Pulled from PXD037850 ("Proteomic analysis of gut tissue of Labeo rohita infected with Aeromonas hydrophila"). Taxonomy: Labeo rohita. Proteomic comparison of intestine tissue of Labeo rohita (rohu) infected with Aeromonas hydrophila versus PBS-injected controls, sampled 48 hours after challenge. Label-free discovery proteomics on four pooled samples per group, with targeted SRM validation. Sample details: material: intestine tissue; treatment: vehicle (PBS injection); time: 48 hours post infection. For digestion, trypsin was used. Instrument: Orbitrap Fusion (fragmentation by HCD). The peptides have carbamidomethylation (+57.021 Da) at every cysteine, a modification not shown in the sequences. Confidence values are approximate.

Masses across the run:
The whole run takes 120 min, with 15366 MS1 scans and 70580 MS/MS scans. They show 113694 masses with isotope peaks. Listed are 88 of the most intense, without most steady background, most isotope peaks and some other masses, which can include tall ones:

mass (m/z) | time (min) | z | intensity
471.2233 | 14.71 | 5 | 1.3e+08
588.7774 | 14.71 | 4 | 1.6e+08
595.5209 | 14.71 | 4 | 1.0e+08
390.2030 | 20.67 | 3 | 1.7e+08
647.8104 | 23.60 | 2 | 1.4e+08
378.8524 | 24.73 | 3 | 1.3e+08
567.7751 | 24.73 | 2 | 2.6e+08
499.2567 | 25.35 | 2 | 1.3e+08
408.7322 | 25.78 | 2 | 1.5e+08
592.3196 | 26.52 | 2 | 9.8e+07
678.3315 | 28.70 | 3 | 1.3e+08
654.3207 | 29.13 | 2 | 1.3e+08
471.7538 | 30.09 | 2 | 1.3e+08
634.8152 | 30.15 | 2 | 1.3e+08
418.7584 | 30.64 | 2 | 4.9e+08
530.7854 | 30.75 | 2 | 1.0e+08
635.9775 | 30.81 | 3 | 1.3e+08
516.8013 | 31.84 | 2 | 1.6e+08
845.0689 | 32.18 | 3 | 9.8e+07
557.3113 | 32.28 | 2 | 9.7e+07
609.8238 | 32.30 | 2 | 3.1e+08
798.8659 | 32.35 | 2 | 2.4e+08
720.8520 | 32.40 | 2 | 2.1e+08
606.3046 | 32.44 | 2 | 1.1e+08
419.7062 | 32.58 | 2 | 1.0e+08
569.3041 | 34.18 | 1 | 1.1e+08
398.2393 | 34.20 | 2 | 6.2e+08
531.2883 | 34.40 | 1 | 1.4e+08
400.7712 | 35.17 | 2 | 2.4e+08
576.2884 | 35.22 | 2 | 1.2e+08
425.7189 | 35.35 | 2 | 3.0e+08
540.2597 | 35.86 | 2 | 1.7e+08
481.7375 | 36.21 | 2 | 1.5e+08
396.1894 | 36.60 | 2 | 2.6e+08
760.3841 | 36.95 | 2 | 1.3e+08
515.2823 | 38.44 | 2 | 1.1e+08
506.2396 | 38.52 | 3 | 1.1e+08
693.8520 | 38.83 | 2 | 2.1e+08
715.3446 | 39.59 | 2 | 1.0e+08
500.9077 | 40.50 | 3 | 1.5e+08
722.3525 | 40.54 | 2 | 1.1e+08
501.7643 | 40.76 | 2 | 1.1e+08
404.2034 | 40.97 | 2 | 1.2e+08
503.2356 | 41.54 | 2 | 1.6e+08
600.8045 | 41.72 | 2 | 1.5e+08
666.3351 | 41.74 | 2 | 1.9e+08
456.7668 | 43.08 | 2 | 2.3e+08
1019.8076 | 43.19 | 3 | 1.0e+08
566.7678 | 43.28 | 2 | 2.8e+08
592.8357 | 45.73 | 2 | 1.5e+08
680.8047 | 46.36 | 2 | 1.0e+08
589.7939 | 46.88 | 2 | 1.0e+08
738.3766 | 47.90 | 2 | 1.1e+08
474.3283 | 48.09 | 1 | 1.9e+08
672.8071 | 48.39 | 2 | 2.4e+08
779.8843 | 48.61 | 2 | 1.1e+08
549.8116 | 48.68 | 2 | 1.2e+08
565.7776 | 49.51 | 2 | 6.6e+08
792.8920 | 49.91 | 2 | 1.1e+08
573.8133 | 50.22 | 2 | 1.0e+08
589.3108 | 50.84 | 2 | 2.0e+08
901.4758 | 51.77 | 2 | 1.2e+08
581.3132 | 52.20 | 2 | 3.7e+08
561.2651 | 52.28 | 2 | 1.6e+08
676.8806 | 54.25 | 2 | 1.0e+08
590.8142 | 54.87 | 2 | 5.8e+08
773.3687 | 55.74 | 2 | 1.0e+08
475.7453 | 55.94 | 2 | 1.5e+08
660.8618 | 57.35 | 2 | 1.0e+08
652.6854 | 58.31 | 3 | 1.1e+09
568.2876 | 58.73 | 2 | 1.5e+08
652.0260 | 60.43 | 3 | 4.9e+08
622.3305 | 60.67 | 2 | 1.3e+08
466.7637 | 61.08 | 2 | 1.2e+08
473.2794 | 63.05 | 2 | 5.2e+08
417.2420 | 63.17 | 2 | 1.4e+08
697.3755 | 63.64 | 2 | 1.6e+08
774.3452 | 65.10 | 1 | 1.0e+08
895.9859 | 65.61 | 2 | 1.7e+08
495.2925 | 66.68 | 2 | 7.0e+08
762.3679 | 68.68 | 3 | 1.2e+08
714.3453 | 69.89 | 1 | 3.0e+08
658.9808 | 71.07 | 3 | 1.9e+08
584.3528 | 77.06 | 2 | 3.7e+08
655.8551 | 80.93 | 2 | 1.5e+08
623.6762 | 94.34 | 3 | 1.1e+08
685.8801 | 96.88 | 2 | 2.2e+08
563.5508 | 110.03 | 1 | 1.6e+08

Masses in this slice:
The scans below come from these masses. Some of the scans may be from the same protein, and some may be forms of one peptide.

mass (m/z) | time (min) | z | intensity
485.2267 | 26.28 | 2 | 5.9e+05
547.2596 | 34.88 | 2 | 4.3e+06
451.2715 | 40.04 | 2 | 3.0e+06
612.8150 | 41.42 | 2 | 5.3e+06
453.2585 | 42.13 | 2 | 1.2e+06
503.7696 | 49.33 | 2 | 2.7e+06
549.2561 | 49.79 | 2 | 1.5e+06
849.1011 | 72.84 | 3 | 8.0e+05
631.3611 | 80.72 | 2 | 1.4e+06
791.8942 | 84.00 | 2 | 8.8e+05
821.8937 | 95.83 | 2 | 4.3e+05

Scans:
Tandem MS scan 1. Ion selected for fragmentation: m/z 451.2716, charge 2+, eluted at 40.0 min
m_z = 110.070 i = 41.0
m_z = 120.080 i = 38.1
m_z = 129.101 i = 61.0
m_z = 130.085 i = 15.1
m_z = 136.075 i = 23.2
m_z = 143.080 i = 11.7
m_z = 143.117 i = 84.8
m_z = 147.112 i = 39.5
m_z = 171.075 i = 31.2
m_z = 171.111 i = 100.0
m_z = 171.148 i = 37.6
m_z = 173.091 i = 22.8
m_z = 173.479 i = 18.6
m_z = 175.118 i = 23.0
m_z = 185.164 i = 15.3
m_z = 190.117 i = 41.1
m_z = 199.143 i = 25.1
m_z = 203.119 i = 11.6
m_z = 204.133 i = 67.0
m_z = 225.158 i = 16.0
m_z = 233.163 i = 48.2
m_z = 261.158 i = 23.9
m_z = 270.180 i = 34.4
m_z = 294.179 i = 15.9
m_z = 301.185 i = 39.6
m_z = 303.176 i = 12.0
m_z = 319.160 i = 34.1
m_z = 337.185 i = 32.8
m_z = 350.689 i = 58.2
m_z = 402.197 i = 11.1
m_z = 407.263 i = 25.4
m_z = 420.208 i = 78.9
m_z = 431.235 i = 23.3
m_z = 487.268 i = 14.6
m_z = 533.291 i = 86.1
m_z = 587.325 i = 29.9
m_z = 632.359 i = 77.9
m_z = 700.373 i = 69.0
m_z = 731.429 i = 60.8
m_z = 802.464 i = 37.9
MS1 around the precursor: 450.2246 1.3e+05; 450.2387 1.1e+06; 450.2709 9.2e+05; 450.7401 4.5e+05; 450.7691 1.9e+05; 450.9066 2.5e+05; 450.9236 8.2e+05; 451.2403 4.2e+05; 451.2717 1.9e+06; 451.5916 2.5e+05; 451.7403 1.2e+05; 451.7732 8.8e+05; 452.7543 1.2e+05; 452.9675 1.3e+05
Peptide: VAVVITDGK (99%)
From: Collagen alpha-1(XII) chain (ROHU_016329, A0A498NK49)
Labelled peaks: y_1-18 = 129.101, y_1-17 = 130.085, a_2 = 143.117, y_1 = 147.112, b_2 = 171.111, int(VV-28) = 171.148, int(VV) = 199.143, y_2 = 204.133, b_3 = 270.180, y_3 = 319.160, y_4-18 = 402.197, y_4 = 420.208, y_5 = 533.291, y_6 = 632.359, y_7 = 731.429, y_8 = 802.464

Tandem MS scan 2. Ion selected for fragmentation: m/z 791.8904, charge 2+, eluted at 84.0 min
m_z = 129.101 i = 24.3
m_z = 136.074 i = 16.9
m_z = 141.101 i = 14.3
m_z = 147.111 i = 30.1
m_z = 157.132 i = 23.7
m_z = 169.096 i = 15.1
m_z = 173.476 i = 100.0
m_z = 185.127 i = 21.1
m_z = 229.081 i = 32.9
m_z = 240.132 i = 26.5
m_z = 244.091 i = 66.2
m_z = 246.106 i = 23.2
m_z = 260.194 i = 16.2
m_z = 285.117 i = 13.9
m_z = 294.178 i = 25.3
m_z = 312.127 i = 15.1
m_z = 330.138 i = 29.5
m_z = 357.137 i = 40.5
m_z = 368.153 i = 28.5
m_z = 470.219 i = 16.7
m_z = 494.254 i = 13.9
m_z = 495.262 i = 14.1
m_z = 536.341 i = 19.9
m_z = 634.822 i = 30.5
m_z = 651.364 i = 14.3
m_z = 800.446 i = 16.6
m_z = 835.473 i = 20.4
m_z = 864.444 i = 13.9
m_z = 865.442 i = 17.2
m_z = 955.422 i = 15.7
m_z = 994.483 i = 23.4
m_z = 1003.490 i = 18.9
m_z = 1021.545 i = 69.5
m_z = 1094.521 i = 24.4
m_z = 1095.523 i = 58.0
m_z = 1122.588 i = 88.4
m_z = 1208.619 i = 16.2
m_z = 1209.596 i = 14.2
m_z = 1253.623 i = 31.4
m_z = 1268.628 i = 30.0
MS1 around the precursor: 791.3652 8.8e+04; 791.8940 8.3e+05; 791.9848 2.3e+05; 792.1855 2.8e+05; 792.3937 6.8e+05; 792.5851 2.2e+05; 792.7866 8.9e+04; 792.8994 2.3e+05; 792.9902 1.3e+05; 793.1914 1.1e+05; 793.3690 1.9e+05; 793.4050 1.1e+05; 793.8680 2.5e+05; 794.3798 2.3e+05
Peptide: GGNTMTGEALDYLLK (99%)
From: Collagen alpha-1(XII) chain (ROHU_016329, A0A498NK49)
Labelled peaks: y_1-18 = 129.101, imm Y = 136.074, y_1 = 147.111, y_2 = 260.194, b_4-18 = 312.127, b_4 = 330.138, y_4 = 536.341, y_5 = 651.364, y_9 = 1021.545, y_10 = 1122.588, y_11 = 1253.623

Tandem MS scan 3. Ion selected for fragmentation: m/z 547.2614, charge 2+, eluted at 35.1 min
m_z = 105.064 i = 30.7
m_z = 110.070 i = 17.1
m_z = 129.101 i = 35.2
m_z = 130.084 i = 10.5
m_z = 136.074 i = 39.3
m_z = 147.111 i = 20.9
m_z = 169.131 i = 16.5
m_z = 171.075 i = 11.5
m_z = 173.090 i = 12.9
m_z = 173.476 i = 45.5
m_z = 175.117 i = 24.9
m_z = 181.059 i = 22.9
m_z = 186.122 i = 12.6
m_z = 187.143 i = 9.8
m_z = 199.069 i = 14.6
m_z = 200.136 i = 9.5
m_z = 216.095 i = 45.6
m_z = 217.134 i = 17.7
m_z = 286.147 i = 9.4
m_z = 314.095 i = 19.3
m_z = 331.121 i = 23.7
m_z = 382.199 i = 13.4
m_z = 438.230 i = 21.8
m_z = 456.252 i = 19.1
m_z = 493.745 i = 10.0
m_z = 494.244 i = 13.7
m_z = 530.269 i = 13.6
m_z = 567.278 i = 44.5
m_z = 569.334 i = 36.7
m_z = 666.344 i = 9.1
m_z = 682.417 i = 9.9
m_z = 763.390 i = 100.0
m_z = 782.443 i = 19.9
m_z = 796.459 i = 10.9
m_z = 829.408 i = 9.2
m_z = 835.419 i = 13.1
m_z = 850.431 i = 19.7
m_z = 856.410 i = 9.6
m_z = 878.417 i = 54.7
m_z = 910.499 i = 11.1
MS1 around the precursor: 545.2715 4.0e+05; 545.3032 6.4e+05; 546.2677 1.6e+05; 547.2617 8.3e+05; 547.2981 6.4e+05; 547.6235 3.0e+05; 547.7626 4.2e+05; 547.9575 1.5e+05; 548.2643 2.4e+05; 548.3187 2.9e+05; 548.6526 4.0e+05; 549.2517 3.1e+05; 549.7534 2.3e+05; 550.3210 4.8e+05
Peptide: SQDPVEGYAK (99%)
From: Collagen alpha-1(XII) chain (ROHU_016329, A0A498NK49)
Labelled peaks: y_1-18 = 129.101, y_1-17 = 130.084, imm Y = 136.074, y_1 = 147.111, b_2-17 = 199.069, y_2-18 = 200.136, b_2 = 216.095, b_3-17 = 314.095, b_3 = 331.121, y_7(2+) = 382.199, y_4 = 438.230, y_6 = 666.344, y_7 = 763.390, y_8 = 878.417

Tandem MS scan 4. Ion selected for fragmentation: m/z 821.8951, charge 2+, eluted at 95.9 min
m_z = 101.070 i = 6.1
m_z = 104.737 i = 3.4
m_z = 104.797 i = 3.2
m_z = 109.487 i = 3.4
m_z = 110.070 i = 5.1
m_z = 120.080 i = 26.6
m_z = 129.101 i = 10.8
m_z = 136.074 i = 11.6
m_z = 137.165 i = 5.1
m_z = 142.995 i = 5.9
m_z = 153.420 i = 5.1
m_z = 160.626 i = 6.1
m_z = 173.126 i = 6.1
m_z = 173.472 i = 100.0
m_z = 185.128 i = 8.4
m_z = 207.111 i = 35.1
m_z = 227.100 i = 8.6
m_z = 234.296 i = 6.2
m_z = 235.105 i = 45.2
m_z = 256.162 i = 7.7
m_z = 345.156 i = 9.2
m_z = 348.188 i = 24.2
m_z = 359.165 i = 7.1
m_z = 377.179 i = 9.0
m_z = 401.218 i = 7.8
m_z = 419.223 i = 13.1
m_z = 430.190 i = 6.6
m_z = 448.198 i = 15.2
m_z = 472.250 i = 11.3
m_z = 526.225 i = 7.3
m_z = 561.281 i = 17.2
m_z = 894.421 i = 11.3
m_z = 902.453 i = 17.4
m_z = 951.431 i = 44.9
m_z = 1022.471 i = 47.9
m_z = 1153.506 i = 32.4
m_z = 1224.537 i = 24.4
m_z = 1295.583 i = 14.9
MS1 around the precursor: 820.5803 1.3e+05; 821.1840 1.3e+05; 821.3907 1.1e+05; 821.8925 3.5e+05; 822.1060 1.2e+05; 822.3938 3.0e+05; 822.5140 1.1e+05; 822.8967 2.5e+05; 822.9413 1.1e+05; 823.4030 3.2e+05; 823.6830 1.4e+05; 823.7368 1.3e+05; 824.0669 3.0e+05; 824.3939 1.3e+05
Peptide: SFIAAMAGAFDLGEDK (99%)
From: Collagen alpha-1(XII) chain (ROHU_016329, A0A498NK49)
Labelled peaks: imm F = 120.080, y_1-18 = 129.101, int(IA) = 185.128, a_2 = 207.111, b_2 = 235.105, int(IAA) = 256.162, int(AAMA) = 345.156, b_3 = 348.188, b_4-18 = 401.218, b_4 = 419.223, y_4-18 = 430.190, y_4 = 448.198, b_5-18 = 472.250, y_5 = 561.281, y_8 = 894.421, y_9 = 951.431, y_10 = 1022.471, y_11 = 1153.506, y_12 = 1224.537, y_13 = 1295.583

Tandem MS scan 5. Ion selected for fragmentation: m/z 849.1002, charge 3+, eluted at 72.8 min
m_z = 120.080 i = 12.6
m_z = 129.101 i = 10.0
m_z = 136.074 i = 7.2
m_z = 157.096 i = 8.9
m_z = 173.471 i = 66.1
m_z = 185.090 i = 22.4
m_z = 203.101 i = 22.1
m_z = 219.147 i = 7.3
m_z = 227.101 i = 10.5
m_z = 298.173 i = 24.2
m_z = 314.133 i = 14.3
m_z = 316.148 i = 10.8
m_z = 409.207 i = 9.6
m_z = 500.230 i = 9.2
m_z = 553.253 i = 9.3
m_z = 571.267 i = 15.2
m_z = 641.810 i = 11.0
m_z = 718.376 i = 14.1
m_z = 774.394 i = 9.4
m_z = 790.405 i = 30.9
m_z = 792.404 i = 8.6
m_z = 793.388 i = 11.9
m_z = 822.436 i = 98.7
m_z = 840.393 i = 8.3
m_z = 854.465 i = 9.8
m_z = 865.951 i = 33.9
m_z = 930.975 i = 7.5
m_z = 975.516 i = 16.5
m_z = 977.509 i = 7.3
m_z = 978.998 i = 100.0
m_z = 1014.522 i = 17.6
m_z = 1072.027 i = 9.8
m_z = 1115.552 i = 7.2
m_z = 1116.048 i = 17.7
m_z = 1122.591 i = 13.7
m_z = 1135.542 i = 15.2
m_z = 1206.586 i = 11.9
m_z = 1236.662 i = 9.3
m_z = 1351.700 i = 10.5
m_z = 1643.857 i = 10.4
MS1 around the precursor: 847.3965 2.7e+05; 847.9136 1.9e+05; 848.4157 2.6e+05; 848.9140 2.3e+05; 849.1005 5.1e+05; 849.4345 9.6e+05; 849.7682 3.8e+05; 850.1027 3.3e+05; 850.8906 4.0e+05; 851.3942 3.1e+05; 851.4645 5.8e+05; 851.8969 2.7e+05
Peptide: TTLSDAPESPPVDIFGKPCITTAK (90%)
From: a variant or close relative of Collagen alpha-1(XII) chain (ROHU_016329, A0A498NK49)
Labelled peaks: imm F = 120.080, y_1-18 = 129.101, b_2-18 = 185.090, b_2 = 203.101, int(PE) = 227.101, b_3-18 = 298.173, int(PES) = 314.133, int(LSD) = 316.148, int(PPVD) = 409.207, b_5-18 = 500.230, b_6-18 = 571.267, y_7 = 790.405, y_15(2+) = 822.436, y_16(2+) = 865.951, y_9 = 975.516, y_18(2+) = 978.998, y_19(2+) = 1014.522, y_20(2+) = 1072.027, y_21(2+) = 1115.552, y_21(2+) isotope = 1116.048, y_10 = 1122.591, y_15 = 1643.857

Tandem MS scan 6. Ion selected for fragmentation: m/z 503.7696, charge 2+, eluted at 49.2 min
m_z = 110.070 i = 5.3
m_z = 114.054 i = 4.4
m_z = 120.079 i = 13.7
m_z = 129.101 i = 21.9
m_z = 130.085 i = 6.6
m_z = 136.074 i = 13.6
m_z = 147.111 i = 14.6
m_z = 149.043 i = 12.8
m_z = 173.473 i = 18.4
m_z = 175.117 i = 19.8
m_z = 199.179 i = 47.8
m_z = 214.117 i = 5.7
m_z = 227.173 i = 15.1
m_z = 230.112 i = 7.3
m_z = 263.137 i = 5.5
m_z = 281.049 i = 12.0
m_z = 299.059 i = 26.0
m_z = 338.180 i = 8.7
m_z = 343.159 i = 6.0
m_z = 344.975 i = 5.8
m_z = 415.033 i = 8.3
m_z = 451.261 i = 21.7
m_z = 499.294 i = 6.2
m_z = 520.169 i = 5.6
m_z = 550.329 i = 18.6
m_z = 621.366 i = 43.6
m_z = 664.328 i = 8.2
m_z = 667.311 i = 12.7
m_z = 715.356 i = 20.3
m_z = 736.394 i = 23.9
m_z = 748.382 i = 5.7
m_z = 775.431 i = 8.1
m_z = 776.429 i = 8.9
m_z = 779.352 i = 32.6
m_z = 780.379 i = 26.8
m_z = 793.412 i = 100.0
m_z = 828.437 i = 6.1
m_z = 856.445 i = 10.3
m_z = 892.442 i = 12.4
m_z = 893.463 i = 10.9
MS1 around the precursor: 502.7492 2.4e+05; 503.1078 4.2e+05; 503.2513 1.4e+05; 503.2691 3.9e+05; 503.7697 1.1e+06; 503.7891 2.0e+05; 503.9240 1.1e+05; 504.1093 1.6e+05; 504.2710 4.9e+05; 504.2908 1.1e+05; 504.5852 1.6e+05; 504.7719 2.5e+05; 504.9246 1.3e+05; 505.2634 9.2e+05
Peptide: GGVGDAVLYR (99%)
From: Collagen alpha-1(XII) chain (ROHU_016329, A0A498NK49)
Labelled peaks: imm Y = 136.074, y_1 = 175.117, b_3 = 214.117, y_2 = 338.180, int(VGDA) = 343.159, y_3 = 451.261, y_4 = 550.329, y_5 = 621.366, y_6 = 736.394, y_7 = 793.412

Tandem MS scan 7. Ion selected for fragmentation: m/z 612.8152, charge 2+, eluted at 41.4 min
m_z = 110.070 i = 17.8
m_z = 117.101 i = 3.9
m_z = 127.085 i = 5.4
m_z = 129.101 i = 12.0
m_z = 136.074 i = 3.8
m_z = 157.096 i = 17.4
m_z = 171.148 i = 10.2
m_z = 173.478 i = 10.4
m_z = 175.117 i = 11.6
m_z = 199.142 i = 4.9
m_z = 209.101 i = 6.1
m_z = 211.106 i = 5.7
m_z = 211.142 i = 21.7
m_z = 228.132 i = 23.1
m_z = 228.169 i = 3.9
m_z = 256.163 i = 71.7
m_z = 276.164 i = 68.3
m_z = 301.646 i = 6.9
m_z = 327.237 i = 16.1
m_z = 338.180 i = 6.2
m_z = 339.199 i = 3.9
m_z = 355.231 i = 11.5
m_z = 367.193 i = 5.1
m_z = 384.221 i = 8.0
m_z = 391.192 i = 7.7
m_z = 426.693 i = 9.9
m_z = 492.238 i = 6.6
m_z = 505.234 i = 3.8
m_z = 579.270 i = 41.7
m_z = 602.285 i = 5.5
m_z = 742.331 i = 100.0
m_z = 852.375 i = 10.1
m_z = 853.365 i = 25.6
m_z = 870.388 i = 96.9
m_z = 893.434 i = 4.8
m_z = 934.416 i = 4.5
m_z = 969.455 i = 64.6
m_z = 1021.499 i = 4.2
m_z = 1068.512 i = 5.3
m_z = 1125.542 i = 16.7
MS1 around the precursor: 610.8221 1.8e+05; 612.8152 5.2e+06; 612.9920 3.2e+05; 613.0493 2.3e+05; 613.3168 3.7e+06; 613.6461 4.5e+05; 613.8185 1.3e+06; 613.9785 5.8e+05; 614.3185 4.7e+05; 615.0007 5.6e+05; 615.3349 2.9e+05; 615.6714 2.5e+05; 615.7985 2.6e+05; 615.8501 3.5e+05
Peptide: VGVVQYSTDTR (99%)
From: Collagen alpha-1(XII) chain (ROHU_016329, A0A498NK49)
Labelled peaks: a_2 = 129.101, imm Y = 136.074, b_2 = 157.096, int(VV-28) = 171.148, y_1 = 175.117, int(VV) = 199.142, int(VQ) = 228.132, a_3 = 228.169, b_3 = 256.163, y_2 = 276.164, a_4 = 327.237, b_4 = 355.231, int(GVVQ) = 384.221, y_3 = 391.192, y_7-18(2+) = 426.693, y_4 = 492.238, y_5 = 579.270, y_6 = 742.331, y_7-18 = 852.375, y_7-17 = 853.365, y_7 = 870.388, y_8 = 969.455, y_10 = 1125.542

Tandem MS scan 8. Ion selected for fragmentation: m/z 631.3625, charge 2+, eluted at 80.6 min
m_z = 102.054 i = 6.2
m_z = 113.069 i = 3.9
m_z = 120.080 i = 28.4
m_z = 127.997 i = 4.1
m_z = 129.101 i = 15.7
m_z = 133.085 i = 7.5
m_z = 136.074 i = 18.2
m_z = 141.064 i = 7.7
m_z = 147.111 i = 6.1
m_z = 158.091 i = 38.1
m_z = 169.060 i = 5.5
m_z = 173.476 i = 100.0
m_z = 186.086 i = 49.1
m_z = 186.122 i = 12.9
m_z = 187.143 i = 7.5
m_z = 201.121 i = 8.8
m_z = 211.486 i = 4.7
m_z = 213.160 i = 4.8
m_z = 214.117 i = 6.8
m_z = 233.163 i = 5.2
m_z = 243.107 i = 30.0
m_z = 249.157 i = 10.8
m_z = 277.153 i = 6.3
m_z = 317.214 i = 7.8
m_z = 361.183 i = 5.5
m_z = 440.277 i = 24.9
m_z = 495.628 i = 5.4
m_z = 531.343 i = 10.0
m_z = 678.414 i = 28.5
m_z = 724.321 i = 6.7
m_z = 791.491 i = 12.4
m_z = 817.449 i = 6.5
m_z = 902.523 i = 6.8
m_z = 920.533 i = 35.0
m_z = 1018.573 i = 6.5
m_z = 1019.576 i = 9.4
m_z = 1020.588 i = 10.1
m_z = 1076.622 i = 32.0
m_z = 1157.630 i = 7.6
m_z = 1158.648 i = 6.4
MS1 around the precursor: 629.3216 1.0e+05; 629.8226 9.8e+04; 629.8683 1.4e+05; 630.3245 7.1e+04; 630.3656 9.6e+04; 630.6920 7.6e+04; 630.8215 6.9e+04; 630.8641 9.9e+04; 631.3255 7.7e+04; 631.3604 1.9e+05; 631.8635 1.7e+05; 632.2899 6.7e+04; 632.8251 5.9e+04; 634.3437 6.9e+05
Peptide: NAGVEIFTLGIK (99%)
From: a variant or close relative of Collagen alpha-1(XII) chain (ROHU_016329, A0A498NK49)
Labelled peaks: imm E = 102.054, imm F = 120.080, y_1-18 = 129.101, y_1 = 147.111, a_2 = 158.091, b_2-17 = 169.060, b_2 = 186.086, b_3 = 243.107, y_3 = 317.214, y_5 = 531.343, y_6 = 678.414, y_7 = 791.491, y_8-18 = 902.523, y_8 = 920.533, y_10 = 1076.622

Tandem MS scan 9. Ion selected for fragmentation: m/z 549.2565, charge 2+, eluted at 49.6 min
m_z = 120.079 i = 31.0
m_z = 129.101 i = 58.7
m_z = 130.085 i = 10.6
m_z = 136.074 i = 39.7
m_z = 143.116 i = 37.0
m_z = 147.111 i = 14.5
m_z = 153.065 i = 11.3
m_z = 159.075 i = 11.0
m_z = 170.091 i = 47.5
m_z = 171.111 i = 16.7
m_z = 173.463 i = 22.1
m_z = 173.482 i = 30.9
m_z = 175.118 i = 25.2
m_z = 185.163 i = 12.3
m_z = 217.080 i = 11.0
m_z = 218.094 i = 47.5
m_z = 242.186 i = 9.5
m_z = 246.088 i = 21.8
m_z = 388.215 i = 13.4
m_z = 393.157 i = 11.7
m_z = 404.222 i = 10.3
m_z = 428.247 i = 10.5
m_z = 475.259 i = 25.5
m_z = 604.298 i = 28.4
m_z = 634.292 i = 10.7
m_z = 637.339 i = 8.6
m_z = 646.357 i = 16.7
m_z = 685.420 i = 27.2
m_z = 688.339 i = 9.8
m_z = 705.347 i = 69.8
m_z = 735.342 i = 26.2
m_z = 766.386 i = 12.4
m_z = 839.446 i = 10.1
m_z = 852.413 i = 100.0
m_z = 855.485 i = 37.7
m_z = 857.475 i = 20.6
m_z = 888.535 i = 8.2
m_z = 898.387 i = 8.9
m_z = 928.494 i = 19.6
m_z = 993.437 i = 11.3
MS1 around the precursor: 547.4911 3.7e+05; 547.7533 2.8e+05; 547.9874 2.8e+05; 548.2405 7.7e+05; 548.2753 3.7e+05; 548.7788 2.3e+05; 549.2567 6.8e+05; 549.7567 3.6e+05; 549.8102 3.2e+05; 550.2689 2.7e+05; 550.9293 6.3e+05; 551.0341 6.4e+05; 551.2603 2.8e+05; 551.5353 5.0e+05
Peptide: NMFTEATGAR (99%)
From: Collagen alpha-1(XII) chain (ROHU_016329, A0A498NK49)
Labelled peaks: imm F = 120.079, y_1 = 175.118, a_2 = 218.094, b_2 = 246.088, b_3 = 393.157, y_4 = 404.222, y_5 = 475.259, y_6 = 604.298, y_7 = 705.347, y_8 = 852.413

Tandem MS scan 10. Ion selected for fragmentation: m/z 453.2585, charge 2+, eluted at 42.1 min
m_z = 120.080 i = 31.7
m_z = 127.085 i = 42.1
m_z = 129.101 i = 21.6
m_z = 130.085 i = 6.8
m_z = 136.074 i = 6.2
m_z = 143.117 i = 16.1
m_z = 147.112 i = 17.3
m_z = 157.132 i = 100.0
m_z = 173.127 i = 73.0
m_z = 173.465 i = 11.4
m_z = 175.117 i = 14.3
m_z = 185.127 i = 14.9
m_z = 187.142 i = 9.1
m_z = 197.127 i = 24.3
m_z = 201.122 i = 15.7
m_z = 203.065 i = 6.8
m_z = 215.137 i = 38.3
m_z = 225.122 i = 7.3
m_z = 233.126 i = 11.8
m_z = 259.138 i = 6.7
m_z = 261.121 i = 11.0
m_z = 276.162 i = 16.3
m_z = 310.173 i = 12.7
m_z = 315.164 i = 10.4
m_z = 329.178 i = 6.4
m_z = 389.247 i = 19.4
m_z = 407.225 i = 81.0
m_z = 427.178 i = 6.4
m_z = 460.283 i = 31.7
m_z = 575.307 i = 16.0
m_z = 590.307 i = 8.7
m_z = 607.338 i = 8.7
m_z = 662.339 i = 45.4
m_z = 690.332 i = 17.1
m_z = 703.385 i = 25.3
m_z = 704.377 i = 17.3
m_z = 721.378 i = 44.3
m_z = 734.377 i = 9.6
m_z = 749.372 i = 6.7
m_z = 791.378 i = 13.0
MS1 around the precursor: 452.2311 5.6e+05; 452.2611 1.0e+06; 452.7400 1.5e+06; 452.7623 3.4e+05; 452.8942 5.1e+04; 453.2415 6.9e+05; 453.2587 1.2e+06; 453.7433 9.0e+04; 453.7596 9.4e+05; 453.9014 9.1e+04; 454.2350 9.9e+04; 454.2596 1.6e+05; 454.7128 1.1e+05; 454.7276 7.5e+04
Peptide: AINSLPYK (99%)
From: Collagen alpha-1(XII) chain (ROHU_016329, A0A498NK49)
Labelled peaks: y_1-18 = 129.101, y_1-17 = 130.085, imm Y = 136.074, y_1 = 147.112, a_2 = 157.132, b_2 = 185.127, y_2 = 310.173, int(INS) = 315.164, y_3 = 407.225, y_5-17 = 590.307, y_5 = 607.338, y_6 = 721.378

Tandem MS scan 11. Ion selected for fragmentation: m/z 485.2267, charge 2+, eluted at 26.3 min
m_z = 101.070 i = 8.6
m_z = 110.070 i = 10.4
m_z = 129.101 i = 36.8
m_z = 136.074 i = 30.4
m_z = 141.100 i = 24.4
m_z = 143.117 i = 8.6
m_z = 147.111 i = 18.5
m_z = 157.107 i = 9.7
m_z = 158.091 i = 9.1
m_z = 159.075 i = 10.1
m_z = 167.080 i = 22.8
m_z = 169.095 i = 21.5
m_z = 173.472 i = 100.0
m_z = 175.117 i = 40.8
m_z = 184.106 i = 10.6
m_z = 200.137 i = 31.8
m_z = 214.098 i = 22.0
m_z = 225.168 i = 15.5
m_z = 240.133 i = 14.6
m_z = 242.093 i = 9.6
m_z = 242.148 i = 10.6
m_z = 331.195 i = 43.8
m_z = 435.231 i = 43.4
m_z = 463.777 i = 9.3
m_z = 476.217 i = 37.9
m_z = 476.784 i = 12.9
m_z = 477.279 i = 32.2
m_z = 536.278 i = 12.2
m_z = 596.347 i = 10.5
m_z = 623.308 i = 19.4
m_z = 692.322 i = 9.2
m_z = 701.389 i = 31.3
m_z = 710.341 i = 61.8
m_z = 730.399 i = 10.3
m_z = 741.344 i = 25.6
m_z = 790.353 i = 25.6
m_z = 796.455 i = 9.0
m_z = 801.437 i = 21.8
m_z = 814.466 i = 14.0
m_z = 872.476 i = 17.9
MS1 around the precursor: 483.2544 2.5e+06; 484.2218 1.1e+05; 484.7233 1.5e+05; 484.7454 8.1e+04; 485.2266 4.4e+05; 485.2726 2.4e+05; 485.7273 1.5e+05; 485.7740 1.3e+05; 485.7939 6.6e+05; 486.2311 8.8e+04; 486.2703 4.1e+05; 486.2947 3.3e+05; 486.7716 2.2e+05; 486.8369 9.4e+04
Peptide: QMSSTPYR (99%)
From: Collagen alpha-1(XII) chain (ROHU_016329, A0A498NK49)
Labelled peaks: a_1 = 101.070, imm Y = 136.074, y_1-18 = 157.107, y_1-17 = 158.091, y_1 = 175.117, b_2-18 = 242.093, y_3 = 435.231, p-18(2+) = 476.217, y_4 = 536.278, y_5 = 623.308, y_6 = 710.341

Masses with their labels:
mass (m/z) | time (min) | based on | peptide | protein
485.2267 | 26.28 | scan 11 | QMSSTPYR | Collagen alpha-1(XII) chain (A0A498NK49)
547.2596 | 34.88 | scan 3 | SQDPVEGYAK | Collagen alpha-1(XII) chain (A0A498NK49)
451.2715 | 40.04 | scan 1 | VAVVITDGK | Collagen alpha-1(XII) chain (A0A498NK49)
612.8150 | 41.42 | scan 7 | VGVVQYSTDTR | Collagen alpha-1(XII) chain (A0A498NK49)
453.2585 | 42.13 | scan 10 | AINSLPYK | Collagen alpha-1(XII) chain (A0A498NK49)
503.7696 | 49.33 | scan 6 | GGVGDAVLYR | Collagen alpha-1(XII) chain (A0A498NK49)
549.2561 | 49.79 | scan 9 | NMFTEATGAR | Collagen alpha-1(XII) chain (A0A498NK49)
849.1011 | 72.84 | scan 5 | TTLSDAPESPPVDIFGKPCITTAK | a variant or close relative of Collagen alpha-1(XII) chain (A0A498NK49)
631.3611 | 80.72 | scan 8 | NAGVEIFTLGIK | a variant or close relative of Collagen alpha-1(XII) chain (A0A498NK49)
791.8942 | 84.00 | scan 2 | GGNTMTGEALDYLLK | Collagen alpha-1(XII) chain (A0A498NK49)
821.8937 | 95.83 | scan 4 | SFIAAMAGAFDLGEDK | Collagen alpha-1(XII) chain (A0A498NK49)

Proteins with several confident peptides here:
- Scans 1, 2, 3, 4, 5, 6, 7, 8, 9, 10 and 11: 11 peptides of Collagen alpha-1(XII) chain (ROHU_016329, A0A498NK49) or of its close relatives.